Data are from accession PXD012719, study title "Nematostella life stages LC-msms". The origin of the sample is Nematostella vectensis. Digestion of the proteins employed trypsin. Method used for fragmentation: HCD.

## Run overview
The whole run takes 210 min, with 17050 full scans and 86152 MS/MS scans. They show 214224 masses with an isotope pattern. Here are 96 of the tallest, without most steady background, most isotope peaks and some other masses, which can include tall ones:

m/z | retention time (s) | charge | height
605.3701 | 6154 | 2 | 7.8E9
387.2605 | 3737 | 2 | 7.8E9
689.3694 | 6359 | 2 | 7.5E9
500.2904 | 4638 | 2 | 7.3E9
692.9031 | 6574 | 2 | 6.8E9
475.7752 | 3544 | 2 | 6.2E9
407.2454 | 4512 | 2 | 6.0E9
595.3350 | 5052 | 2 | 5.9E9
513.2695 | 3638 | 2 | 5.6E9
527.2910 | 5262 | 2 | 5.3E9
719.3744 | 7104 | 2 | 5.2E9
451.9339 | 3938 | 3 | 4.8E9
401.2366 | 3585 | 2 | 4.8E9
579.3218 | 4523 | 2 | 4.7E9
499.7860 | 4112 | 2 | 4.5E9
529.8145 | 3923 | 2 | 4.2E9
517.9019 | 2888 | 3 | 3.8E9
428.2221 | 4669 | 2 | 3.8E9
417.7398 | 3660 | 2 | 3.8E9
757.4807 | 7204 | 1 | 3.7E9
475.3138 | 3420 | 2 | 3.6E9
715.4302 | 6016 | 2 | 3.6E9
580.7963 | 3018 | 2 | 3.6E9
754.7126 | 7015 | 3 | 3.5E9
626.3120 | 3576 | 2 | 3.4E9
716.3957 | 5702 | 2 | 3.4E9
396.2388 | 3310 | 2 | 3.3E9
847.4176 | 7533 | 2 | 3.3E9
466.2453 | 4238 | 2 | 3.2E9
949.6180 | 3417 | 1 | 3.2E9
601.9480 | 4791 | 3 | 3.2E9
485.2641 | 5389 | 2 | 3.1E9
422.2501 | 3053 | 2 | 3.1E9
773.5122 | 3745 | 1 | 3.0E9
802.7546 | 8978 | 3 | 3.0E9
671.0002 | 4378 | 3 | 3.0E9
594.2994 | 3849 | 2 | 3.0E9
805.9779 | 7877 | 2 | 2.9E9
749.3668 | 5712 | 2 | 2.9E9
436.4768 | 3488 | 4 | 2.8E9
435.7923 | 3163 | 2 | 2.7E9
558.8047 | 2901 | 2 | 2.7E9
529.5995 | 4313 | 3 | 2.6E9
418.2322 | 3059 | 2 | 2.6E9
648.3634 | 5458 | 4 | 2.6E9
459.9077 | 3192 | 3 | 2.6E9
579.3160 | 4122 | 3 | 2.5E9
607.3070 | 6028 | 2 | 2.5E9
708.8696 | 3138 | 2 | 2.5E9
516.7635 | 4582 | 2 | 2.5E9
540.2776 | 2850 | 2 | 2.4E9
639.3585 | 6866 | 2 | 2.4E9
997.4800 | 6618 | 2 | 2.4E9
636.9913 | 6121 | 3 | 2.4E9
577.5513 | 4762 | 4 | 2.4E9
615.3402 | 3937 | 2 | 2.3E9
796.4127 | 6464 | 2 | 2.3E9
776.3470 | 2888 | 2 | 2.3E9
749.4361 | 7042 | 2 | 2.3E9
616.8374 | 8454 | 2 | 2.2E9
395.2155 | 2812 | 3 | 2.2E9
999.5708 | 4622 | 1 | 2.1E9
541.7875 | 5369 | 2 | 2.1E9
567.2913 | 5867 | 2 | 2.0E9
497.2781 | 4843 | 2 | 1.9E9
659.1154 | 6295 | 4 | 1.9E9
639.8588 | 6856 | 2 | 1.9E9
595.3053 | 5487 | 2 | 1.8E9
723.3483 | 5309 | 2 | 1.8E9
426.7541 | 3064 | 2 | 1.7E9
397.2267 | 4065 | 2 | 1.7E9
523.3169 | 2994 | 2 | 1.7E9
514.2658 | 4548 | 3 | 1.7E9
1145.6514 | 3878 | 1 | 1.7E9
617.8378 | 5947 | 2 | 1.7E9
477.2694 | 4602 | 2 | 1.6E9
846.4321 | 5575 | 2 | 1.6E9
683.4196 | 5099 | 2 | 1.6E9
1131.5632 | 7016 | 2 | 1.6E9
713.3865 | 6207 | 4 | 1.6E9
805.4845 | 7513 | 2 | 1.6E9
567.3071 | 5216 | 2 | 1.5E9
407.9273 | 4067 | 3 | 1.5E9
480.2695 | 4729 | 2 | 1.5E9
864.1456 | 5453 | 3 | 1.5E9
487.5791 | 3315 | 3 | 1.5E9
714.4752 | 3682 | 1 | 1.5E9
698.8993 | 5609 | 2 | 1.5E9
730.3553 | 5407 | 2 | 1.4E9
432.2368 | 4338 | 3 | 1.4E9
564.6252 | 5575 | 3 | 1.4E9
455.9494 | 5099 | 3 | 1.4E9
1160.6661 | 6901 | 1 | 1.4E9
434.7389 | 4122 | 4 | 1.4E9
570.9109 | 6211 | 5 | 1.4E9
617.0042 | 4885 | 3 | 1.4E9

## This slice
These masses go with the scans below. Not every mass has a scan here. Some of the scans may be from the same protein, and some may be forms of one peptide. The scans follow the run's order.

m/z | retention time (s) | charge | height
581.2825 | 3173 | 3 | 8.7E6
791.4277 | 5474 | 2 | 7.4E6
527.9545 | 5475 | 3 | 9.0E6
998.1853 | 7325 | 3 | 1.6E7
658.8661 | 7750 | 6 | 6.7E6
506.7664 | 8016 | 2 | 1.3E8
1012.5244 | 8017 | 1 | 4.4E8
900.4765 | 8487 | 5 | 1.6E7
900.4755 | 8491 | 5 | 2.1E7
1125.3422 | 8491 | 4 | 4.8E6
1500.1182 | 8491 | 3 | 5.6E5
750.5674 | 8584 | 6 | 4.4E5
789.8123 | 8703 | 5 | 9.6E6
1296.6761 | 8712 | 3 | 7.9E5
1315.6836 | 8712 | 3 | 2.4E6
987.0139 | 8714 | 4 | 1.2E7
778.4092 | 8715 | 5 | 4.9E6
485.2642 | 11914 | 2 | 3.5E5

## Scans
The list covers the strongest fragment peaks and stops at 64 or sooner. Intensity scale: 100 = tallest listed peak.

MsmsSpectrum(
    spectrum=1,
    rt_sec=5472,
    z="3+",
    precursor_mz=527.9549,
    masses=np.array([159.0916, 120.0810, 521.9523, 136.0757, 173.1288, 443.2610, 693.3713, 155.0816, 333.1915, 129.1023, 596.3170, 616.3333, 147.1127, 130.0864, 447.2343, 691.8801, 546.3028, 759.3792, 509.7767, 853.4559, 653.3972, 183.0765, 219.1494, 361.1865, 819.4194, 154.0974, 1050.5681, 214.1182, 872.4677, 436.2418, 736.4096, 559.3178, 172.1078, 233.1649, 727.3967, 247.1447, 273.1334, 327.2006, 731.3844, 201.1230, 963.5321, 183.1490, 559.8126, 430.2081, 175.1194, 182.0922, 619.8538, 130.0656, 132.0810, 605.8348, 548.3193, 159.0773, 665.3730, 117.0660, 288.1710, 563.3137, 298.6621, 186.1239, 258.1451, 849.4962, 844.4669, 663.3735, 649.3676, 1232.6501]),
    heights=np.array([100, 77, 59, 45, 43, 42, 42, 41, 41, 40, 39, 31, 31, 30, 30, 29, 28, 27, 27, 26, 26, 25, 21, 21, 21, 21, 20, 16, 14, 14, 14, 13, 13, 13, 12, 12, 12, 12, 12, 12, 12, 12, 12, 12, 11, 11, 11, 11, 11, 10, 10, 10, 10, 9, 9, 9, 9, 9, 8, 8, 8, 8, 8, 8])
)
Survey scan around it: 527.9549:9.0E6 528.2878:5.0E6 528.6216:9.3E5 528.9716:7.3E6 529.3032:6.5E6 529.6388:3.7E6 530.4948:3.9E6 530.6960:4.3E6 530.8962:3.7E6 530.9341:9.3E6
Candidate peptides:
#1 QAGSIRYIFVNWK	confident, 99%
Fragment assignments: {"imm(F)": 120.0810, "y1-H2O": 129.1023, "y1-NH3": 130.0864, "imm(Y)": 136.0757, "y1": 147.1127, "imm(W)": 159.0916, "a2": 172.1078, "int(SI-CO)": 173.1288, "b2-H2O": 182.0922, "b2-NH3": 183.0765, "int(VN-CO)": 186.1239, "int(SI)": 201.1230, "int(VN)": 214.1182, "int(FV-CO)": 219.1494, "int(FV)": 247.1447, "int(GSI)": 258.1451, "b6-NH3++": 298.6621, "y2": 333.1915, "int(FVN)": 361.1865, "y3-NH3": 430.2081, "b8-H2O++": 436.2418, "y3": 447.2343, "b9-H2O++": 509.7767, "precursor-H2O+++": 521.9523, "y4": 546.3028, "y8++": 563.3137, "b6-NH3": 596.3170, "b11-H2O++": 616.3333, "y9++": 619.8538, "y10++": 663.3735, "y11++": 691.8801, "y5": 693.3713, "y12++": 727.3967, "b7-NH3": 759.3792, "b8-NH3": 872.4677, "b11-NH3": 1232.6501}

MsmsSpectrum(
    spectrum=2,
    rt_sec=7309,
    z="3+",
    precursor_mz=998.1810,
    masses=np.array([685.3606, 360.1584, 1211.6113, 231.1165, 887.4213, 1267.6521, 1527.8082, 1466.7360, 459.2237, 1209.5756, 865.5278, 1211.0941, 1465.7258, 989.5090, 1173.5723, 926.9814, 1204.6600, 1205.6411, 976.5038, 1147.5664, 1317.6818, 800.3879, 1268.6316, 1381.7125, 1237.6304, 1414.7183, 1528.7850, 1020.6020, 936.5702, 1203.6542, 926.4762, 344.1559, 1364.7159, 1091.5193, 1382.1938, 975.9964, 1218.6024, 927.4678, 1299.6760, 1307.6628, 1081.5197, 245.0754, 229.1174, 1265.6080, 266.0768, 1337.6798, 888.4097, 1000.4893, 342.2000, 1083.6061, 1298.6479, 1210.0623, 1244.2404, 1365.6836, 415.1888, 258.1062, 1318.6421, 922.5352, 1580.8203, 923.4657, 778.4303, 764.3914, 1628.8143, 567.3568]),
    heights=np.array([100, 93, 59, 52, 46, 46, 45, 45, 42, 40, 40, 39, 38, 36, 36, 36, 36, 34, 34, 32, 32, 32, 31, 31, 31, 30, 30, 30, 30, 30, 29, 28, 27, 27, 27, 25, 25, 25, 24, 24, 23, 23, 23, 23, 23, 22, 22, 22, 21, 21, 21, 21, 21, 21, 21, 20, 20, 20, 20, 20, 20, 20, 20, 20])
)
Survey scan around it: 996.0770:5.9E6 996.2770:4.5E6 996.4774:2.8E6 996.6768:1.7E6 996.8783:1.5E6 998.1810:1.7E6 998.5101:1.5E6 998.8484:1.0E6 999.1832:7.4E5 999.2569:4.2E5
Candidate peptides:
#1 MVEVLAEEAH[+57.0215]VVTPMSEFAGQIHAIVK	unlikely, 30%
Fragment assignments: {"b2": 231.1165, "int(EVL)": 342.2000, "b3": 360.1584, "b4": 459.2237, "y5": 567.3568, "y14++": 764.3914, "y8": 865.5278, "y9": 936.5702, "y10": 1083.6061, "y22++": 1211.0941, "b11": 1265.6080, "y23++": 1267.6521, "y12": 1299.6760, "b25-NH3++": 1365.6836, "y25++": 1381.7125, "b26-H2O++": 1414.7183, "b13": 1465.7258, "b13 isotope": 1466.7360, "y14": 1527.8082, "y15": 1628.8143}

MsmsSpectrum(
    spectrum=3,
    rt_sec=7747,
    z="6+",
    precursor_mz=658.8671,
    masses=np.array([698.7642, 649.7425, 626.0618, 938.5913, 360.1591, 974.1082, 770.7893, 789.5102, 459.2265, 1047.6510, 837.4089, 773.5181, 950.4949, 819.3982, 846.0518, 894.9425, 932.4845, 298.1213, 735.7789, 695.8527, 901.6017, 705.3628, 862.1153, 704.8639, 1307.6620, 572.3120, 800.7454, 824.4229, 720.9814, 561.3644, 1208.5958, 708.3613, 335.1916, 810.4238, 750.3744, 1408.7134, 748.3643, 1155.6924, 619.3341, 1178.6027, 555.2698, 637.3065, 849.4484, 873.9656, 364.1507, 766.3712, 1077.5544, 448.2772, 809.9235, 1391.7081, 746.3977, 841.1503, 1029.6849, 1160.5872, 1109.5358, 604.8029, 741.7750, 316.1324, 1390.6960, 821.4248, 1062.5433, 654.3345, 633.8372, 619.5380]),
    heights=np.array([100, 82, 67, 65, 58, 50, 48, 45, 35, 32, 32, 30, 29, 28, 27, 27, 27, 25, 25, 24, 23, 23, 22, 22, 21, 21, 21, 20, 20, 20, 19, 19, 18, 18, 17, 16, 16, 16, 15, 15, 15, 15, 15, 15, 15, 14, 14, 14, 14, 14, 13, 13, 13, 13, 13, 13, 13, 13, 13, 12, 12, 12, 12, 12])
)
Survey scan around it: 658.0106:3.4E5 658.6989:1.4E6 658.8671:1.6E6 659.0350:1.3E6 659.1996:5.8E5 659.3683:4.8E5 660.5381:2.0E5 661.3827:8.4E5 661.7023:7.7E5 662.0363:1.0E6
Candidate peptides:
#1 MVEVLAEEAHVVTPMSEFAGQIHAIVKQKLVLLSTK via the M+2 peak	confident, 99%
Fragment assignments: {"int(PMS-H2O)": 298.1213, "int(PMS)": 316.1324, "y3": 335.1916, "b3": 360.1591, "int(SEF)": 364.1507, "y4": 448.2772, "b4": 459.2265, "b10++": 555.2698, "y5": 561.3644, "b5": 572.3120, "b11++": 604.8029, "y17+++": 626.0618, "y18+++": 649.7425, "b12++": 654.3345, "b13-H2O++": 695.8527, "y19+++": 698.7642, "b13++": 704.8639, "b13++ isotope": 705.3628, "y13++": 720.9814, "y20+++": 741.7750, "y21+++": 770.7893, "y7": 773.5181, "y14++": 789.5102, "y15++": 846.0518, "y8": 901.6017, "y17++": 938.5913, "y18++": 974.1082, "y19++": 1047.6510, "b10": 1109.5358, "y21++": 1155.6924, "b11": 1208.5958, "b12": 1307.6620, "b13-H2O": 1390.6960, "b13-H2O isotope": 1391.7081, "b13": 1408.7134}

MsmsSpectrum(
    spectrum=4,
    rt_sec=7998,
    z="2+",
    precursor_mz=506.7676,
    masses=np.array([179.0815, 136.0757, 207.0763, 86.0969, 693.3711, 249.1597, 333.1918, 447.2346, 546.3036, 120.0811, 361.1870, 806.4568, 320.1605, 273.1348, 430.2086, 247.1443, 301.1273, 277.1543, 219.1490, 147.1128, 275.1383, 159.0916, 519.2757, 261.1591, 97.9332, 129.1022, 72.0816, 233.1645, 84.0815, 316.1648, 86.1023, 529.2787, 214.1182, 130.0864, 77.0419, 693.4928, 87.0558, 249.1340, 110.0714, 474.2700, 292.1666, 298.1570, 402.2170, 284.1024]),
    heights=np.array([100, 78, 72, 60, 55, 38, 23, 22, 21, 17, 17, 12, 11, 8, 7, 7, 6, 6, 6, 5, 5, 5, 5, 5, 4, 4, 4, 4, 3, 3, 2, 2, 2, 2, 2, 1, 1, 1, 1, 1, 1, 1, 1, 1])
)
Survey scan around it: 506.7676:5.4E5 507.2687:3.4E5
Relative to scan 1, this peptide measures about 569.32 Da lighter. Shared peaks include that scan's y1, y2, y3, y4 and y5.
Candidate peptides:
#1 [+43.0058]-YIFVNWK	probable, 90%
Fragment assignments: {"imm(V)": 72.0816, "imm(K-NH3)": 84.0815, "imm(L/I)": 86.0969, "imm(N)": 87.0558, "imm(F)": 120.0811, "y1-H2O": 129.1022, "y1-NH3": 130.0864, "imm(Y)": 136.0757, "y1": 147.1128, "imm(W)": 159.0916, "a1": 179.0815, "b1": 207.0763, "int(VN)": 214.1182, "int(FV-CO)": 219.1490, "int(IF-CO)": 233.1645, "int(FV)": 247.1443, "int(IF)": 261.1591, "int(NW-CO)": 273.1348, "a2": 292.1666, "int(NW)": 301.1273, "y2-NH3": 316.1648, "b2": 320.1605, "y2": 333.1918, "int(FVN)": 361.1870, "y3-NH3": 430.2086, "y3": 447.2346, "int(IFVN)": 474.2700, "y4-NH3": 529.2787, "y4": 546.3036, "y5": 693.3711, "y6": 806.4568}

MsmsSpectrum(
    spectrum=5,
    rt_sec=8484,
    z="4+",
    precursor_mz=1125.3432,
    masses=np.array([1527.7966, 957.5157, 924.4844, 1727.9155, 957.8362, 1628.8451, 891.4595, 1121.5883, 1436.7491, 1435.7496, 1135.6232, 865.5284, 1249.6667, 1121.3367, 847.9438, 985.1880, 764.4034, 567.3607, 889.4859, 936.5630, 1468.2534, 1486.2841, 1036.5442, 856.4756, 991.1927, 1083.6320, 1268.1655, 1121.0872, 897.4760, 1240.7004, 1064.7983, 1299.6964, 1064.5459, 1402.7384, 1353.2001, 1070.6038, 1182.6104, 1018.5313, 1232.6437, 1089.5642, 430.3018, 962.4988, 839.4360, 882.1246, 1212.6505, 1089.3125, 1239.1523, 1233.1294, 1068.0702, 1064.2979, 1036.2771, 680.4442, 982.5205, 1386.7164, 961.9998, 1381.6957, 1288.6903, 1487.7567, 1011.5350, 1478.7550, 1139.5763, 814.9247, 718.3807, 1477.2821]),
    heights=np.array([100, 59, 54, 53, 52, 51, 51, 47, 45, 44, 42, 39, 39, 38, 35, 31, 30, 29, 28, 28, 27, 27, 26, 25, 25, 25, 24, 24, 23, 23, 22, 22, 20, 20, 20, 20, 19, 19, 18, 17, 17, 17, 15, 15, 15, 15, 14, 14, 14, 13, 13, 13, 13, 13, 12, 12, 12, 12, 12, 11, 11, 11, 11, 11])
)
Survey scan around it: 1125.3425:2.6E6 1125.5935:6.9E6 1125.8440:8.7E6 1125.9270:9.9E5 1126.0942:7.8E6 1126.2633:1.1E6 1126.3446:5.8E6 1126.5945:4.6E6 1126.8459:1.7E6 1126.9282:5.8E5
Candidate peptides:
#1 QAGSIRYIFVNWKMVEVLAEEAHVVTPMSEFAGQIHAIVK	confident, 99%
Fragment assignments: {"y4": 430.3018, "y5": 567.3607, "y6": 680.4442, "b12++": 718.3807, "y14++": 764.4034, "y15++": 814.9247, "b14-NH3++": 839.4360, "b14++": 847.9438, "y8": 865.5284, "b8": 889.4859, "b23+++": 891.4595, "b15++": 897.4760, "b24+++": 924.4844, "y9": 936.5630, "b25+++": 957.5157, "b16++": 961.9998, "b16++ isotope": 962.4988, "y18++": 982.5205, "b26+++": 991.1927, "b17++": 1011.5350, "b9": 1036.5442, "b18++": 1068.0702, "y10": 1083.6320, "precursor-NH3++++": 1121.0872, "precursor-NH3++++ isotope": 1121.3367, "precursor-NH3++++ 2nd isotope": 1121.5883, "b10": 1135.6232, "y22++": 1182.6104, "b21++": 1232.6437, "y23++": 1239.1523, "b11": 1249.6667, "b22++": 1268.1655, "y24++": 1288.6903, "y12": 1299.6964, "y25++": 1353.2001, "y26++": 1402.7384, "b12": 1435.7496, "b12 isotope": 1436.7491, "y27++": 1468.2534, "b26-H2O++": 1477.2821, "b26++": 1486.2841, "y14": 1527.7966, "y15": 1628.8451, "y16": 1727.9155}

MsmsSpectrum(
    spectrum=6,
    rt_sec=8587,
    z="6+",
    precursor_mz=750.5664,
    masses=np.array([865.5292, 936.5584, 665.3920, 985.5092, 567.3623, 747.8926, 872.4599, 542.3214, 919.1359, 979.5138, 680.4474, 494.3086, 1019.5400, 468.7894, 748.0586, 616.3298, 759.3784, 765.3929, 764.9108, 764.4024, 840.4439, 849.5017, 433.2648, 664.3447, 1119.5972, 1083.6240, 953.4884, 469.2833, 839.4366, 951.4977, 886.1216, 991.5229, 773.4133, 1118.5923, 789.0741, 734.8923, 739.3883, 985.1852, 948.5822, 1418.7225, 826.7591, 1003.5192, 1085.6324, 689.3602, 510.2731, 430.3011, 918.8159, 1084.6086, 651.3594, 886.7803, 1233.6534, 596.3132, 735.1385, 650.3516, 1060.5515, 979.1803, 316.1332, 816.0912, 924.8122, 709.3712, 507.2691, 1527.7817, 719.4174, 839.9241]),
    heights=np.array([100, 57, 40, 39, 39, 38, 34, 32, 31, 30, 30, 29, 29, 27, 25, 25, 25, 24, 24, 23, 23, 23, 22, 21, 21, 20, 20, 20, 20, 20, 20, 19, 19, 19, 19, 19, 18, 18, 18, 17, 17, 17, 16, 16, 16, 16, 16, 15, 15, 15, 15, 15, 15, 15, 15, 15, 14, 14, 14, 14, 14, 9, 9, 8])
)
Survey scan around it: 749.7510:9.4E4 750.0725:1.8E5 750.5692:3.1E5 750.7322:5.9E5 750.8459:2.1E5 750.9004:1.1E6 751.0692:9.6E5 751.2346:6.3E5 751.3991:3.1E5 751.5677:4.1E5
The same neutral mass as scan 5, in a different charge state, but 2 min later. Recurring here: that scan's y4, y5, y6, y8, y9, y10, y14 and y14++.
Candidate peptides:
#1 QAGSIRYIFVNWKMVEVLAEEAHVVTPMSEFAGQIHAIVK	possible, 60%
Fragment assignments: {"int(PMS)": 316.1332, "y4": 430.3011, "y8++": 433.2648, "y9++": 468.7894, "b9-NH3++": 510.2731, "y10++": 542.3214, "y5": 567.3623, "b6-NH3": 596.3132, "b11-H2O++": 616.3298, "y12++": 650.3516, "y6": 680.4474, "b12-H2O++": 709.3712, "b7-NH3": 759.3784, "y14++": 764.4024, "y14++ isotope": 764.9108, "b13-H2O++": 773.4133, "b14-NH3++": 839.4366, "y8": 865.5292, "b8-NH3": 872.4599, "y9": 936.5584, "b16-NH3++": 953.4884, "y27+++": 979.1803, "y27+++ isotope": 979.5138, "b9-NH3": 1019.5400, "y10": 1083.6240, "b10-NH3": 1118.5923, "b10-NH3 isotope": 1119.5972, "b12-NH3": 1418.7225, "y14": 1527.7817}

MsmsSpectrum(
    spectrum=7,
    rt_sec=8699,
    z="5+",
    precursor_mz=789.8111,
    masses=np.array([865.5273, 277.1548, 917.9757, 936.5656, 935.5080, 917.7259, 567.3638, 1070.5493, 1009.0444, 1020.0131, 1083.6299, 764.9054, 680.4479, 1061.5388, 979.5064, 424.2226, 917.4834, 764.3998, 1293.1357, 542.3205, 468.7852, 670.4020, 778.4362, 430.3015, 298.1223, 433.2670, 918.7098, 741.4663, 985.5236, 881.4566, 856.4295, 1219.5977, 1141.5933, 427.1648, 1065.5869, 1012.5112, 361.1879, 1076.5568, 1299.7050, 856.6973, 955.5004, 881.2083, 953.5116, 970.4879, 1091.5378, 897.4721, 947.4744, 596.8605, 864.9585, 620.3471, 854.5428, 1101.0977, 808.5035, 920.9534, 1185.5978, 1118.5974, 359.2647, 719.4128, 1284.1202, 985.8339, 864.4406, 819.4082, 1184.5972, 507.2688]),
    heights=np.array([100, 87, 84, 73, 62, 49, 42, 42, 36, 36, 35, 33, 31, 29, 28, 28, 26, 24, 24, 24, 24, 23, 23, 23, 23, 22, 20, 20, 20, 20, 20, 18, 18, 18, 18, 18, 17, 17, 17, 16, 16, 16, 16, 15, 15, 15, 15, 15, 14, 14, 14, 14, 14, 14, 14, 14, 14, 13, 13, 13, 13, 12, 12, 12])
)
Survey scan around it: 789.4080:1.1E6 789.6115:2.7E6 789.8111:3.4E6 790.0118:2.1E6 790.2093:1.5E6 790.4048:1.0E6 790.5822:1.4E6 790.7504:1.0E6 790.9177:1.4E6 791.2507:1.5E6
Candidate peptides:
#1 YIFVNWK[+43.0058]M[+15.9949]VEVLAEEAHVVTPMSEFAGQIHAIVK	unlikely, 35%
Fragment assignments: {"b2": 277.1548, "y3": 359.2647, "int(FVN)": 361.1879, "b3": 424.2226, "y4": 430.3015, "y8++": 433.2670, "y9++": 468.7852, "y10++": 542.3205, "y5": 567.3638, "y6": 680.4479, "y14++": 764.3998, "y14++ isotope": 764.9054, "y7": 808.5035, "y8": 865.5273, "y9": 936.5656, "y19-H2O++": 1009.0444, "y10": 1083.6299, "y30+++": 1141.5933, "y12": 1299.7050}

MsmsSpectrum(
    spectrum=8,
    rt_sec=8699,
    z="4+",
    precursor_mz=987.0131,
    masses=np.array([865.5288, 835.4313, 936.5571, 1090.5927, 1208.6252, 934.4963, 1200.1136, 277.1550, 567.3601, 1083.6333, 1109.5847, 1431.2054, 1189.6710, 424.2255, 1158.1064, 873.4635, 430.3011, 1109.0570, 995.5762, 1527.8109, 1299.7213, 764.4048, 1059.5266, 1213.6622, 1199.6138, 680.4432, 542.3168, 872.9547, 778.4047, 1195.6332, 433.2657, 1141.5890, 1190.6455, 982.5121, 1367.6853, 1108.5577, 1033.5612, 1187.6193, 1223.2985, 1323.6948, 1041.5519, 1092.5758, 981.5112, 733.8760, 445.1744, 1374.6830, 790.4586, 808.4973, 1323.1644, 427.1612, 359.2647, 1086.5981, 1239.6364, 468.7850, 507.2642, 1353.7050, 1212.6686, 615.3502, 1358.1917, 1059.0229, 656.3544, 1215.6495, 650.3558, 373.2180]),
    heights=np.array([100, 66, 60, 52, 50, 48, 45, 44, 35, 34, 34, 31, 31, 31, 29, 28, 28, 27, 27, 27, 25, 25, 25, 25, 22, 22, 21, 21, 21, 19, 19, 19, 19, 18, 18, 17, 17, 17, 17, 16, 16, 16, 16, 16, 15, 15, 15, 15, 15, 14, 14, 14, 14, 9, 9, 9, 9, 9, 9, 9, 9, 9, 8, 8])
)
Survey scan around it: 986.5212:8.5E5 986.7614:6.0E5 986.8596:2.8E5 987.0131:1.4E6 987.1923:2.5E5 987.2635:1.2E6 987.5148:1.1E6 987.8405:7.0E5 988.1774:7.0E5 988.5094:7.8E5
Candidate peptides:
#1 YIFVNWK[+43.0058]M[+15.9949]VEVLAEEAHVVTPMSEFAGQIHAIVK	unlikely, 35%
Fragment assignments: {"b2": 277.1550, "y3": 359.2647, "b3": 424.2255, "y4": 430.3011, "y8++": 433.2657, "int(PMSE)": 445.1744, "y9++": 468.7850, "y10++": 542.3168, "y5": 567.3601, "y12++": 650.3558, "y6": 680.4432, "y14++": 764.4048, "y7": 808.4973, "y8": 865.5288, "y9": 936.5571, "y18++": 982.5121, "y28+++": 1041.5519, "y10": 1083.6333, "y30+++": 1141.5890, "y11-NH3": 1195.6332, "y11": 1212.6686, "y12": 1299.7213, "b23-H2O++": 1358.1917, "y14": 1527.8109}

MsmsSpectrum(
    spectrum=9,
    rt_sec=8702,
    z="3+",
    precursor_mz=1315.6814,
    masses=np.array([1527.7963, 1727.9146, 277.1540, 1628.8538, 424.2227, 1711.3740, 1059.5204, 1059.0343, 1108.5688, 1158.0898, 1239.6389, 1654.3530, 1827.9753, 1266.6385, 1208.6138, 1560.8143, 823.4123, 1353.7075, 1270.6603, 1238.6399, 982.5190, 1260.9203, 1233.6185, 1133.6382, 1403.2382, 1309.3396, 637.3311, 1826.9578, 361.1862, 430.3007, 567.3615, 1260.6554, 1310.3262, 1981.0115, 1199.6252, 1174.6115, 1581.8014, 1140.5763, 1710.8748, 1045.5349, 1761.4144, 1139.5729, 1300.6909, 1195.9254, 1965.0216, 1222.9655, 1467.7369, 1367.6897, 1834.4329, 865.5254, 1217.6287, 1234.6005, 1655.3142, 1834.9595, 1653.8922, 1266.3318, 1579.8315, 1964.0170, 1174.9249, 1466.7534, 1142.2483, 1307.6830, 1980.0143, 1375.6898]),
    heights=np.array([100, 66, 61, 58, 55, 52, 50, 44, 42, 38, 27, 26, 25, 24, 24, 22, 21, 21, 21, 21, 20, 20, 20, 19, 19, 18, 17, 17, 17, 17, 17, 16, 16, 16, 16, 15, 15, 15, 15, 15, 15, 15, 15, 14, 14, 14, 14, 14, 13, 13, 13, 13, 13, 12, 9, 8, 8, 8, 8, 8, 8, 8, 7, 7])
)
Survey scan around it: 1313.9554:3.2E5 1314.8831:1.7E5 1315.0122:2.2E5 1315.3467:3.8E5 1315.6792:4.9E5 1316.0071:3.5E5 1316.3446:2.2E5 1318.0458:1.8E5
Candidate peptides:
#1 YIFVNWK[+43.0058]M[+15.9949]VEVLAEEAHVVTPMSEFAGQIHAIVK	unlikely, 35%
Fragment assignments: {"b2": 277.1540, "int(FVN)": 361.1862, "b3": 424.2227, "y4": 430.3007, "y5": 567.3615, "b5": 637.3311, "b6": 823.4123, "y8": 865.5254, "y18++": 982.5190, "y27-NH3++": 1467.7369, "y14": 1527.7963, "b12": 1581.8014, "y15": 1628.8538, "y16-NH3": 1710.8748, "y16": 1727.9146, "y31++": 1761.4144, "y17": 1826.9578, "y17 isotope": 1827.9753, "y32++": 1834.9595, "y18": 1964.0170, "y18 isotope": 1965.0216}

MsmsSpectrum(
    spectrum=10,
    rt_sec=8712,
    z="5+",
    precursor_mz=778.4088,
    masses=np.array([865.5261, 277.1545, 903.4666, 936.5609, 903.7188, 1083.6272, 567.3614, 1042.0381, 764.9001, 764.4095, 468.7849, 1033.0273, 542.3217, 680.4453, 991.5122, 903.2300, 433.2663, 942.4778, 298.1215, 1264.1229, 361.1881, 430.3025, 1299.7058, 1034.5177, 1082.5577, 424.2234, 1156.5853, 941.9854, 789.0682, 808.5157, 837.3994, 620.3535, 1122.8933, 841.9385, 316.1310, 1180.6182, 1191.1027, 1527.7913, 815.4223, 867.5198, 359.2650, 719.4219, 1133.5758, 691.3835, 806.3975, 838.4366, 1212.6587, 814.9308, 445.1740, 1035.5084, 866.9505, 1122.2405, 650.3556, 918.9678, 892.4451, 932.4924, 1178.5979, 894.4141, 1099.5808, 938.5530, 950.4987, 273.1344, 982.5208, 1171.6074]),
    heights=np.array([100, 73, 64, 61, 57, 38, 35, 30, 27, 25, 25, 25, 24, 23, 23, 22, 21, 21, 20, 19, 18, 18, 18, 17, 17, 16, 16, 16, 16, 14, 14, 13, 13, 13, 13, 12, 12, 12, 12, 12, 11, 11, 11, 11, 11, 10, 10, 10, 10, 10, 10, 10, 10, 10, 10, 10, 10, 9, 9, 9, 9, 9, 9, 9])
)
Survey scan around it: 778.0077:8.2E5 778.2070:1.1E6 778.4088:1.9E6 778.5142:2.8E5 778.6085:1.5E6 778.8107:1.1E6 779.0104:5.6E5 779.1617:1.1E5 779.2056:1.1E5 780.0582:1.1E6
Candidate peptides:
#1 YIFVNWKMVEVLAEEAHVVTPMSEFAGQIHAIVK via the M+2 peak	probable, 85%
#2 YIFVN[+0.9840]WKMVEVLAEEAHVVTPMSEFAGQIHAIVK via the M+1 peak	unlikely, 5%
A deamidated peptide is hard to tell from a heavier isotope of the unmodified one.
Fragment assignments (top candidate): {"b2": 277.1545, "int(PMS-H2O)": 298.1215, "int(PMS)": 316.1310, "y3": 359.2650, "int(FVN)": 361.1881, "b3": 424.2234, "y4": 430.3025, "y8++": 433.2663, "int(PMSE)": 445.1740, "y9++": 468.7849, "y10++": 542.3217, "y5": 567.3614, "y12++": 650.3556, "y6": 680.4453, "y14++": 764.4095, "y15++": 814.9308, "y8": 865.5261, "y9": 936.5609, "y18++": 982.5208, "b8": 1082.5577, "y10": 1083.6272, "b20-NH3++": 1171.6074, "y12": 1299.7058, "y14": 1527.7913}

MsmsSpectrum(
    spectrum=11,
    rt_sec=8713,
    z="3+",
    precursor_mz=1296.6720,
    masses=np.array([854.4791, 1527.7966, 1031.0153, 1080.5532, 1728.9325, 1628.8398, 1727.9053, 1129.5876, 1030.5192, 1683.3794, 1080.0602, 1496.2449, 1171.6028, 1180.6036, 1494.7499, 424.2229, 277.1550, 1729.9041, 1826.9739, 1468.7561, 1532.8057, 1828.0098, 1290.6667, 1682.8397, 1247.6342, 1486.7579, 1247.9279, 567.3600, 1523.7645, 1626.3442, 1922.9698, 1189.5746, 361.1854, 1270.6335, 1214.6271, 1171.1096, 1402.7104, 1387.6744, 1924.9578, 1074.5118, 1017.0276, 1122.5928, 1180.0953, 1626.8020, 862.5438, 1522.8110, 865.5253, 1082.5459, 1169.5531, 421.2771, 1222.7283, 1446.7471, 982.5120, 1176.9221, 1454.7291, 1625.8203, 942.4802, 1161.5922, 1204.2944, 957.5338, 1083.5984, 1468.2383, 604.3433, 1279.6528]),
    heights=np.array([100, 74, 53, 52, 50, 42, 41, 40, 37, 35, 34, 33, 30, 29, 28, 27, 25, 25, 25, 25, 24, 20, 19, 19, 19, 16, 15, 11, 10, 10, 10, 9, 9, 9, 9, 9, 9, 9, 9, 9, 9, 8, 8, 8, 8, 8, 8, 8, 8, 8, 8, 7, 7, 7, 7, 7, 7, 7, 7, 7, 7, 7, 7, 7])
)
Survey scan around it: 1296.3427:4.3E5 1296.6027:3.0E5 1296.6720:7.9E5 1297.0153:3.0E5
Candidate peptides:
#1 YIFVNWKMVEVLAEEAHVVTPMSEFAGQIHAIVK via the M+2 peak	probable, 90%
Fragment assignments: {"b2": 277.1550, "int(FVN)": 361.1854, "b3": 424.2229, "y5": 567.3600, "y8": 865.5253, "y18++": 982.5120, "b17++": 1030.5192, "b17++ isotope": 1031.0153, "b18++": 1080.0602, "b18++ isotope": 1080.5532, "b8": 1082.5459, "b19++": 1129.5876, "b20-H2O++": 1171.1096, "b20-NH3++": 1171.6028, "b20++": 1180.0953, "b20++ isotope": 1180.6036, "y27++": 1468.2383, "b12": 1522.8110, "y14": 1527.7966, "y15": 1628.8398, "y16": 1727.9053, "y17": 1826.9739, "b16": 1922.9698}

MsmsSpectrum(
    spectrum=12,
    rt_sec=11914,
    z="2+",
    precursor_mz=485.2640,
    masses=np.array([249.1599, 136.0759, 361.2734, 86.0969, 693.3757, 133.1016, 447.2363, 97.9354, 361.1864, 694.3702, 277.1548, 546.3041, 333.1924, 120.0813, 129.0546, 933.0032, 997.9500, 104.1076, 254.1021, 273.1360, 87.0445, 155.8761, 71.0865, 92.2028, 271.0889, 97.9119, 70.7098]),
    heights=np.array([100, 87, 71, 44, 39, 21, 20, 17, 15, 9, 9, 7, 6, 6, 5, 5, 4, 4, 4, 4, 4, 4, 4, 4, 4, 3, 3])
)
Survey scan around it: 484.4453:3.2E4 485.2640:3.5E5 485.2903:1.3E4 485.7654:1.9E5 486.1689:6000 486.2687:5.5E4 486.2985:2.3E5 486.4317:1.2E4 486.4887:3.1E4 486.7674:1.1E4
Against scan 4, this peptide measures about 43.01 Da lighter. Shared peaks include scan 4's y2, y3, y4 and y5. Shifted by that mass: that scan's b2 to 277.1548.
Candidate peptides:
#1 YIFVNWK	confident, 98%
Fragment assignments: {"imm(L/I)": 86.0969, "imm(F)": 120.0813, "imm(Y)": 136.0759, "a2": 249.1599, "b2": 277.1548, "y2": 333.1924, "int(FVN)": 361.1864, "y3": 447.2363, "y4": 546.3041, "y5": 693.3757}

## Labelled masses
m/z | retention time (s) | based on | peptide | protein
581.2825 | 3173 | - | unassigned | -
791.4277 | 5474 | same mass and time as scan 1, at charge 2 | QAGSIRYIFVNWK | Vitellogenin (A7S177)
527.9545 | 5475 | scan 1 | QAGSIRYIFVNWK | Vitellogenin (A7S177)
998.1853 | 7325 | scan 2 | MVEVLAEEAH[+57.0215]VVTPMSEFAGQIHAIVK (only a guess) | Vitellogenin (A7S177), if the peptide is right
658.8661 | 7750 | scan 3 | MVEVLAEEAHVVTPMSEFAGQIHAIVKQKLVLLSTK via the M+2 peak | Vitellogenin (A7S177)
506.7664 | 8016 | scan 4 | [+43.0058]-YIFVNWK | Vitellogenin (A7S177)
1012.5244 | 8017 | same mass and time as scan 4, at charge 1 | [+43.0058]-YIFVNWK | Vitellogenin (A7S177)
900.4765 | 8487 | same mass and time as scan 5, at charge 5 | QAGSIRYIFVNWKMVEVLAEEAHVVTPMSEFAGQIHAIVK | Vitellogenin (A7S177)
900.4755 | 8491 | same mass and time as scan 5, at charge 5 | QAGSIRYIFVNWKMVEVLAEEAHVVTPMSEFAGQIHAIVK | Vitellogenin (A7S177)
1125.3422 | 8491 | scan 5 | QAGSIRYIFVNWKMVEVLAEEAHVVTPMSEFAGQIHAIVK | Vitellogenin (A7S177)
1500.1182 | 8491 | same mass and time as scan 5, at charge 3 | QAGSIRYIFVNWKMVEVLAEEAHVVTPMSEFAGQIHAIVK | Vitellogenin (A7S177)
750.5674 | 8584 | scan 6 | QAGSIRYIFVNWKMVEVLAEEAHVVTPMSEFAGQIHAIVK (uncertain) | Vitellogenin (A7S177), if the peptide is right
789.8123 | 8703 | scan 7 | YIFVNWK[+43.0058]M[+15.9949]VEVLAEEAHVVTPMSEFAGQIHAIVK (only a guess) | Vitellogenin (A7S177), if the peptide is right
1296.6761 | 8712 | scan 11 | YIFVNWKMVEVLAEEAHVVTPMSEFAGQIHAIVK via the M+2 peak | Vitellogenin (A7S177)
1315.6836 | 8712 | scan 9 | YIFVNWK[+43.0058]M[+15.9949]VEVLAEEAHVVTPMSEFAGQIHAIVK (only a guess) | Vitellogenin (A7S177), if the peptide is right
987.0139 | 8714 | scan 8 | YIFVNWK[+43.0058]M[+15.9949]VEVLAEEAHVVTPMSEFAGQIHAIVK (only a guess) | Vitellogenin (A7S177), if the peptide is right
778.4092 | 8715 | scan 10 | YIFVNWKMVEVLAEEAHVVTPMSEFAGQIHAIVK via the M+2 peak | Vitellogenin (A7S177)
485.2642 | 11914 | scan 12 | YIFVNWK | Vitellogenin (A7S177)

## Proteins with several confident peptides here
- Scans 1, 3, 4, 5, 10, 11 and 12: 5 peptides of Vitellogenin (NEMVEDRAFT_v1g205229, A7S177). These scans cover residues 295-343 of its 1488 residues. Scans 2, 6, 7, 8 and 9 may belong here too.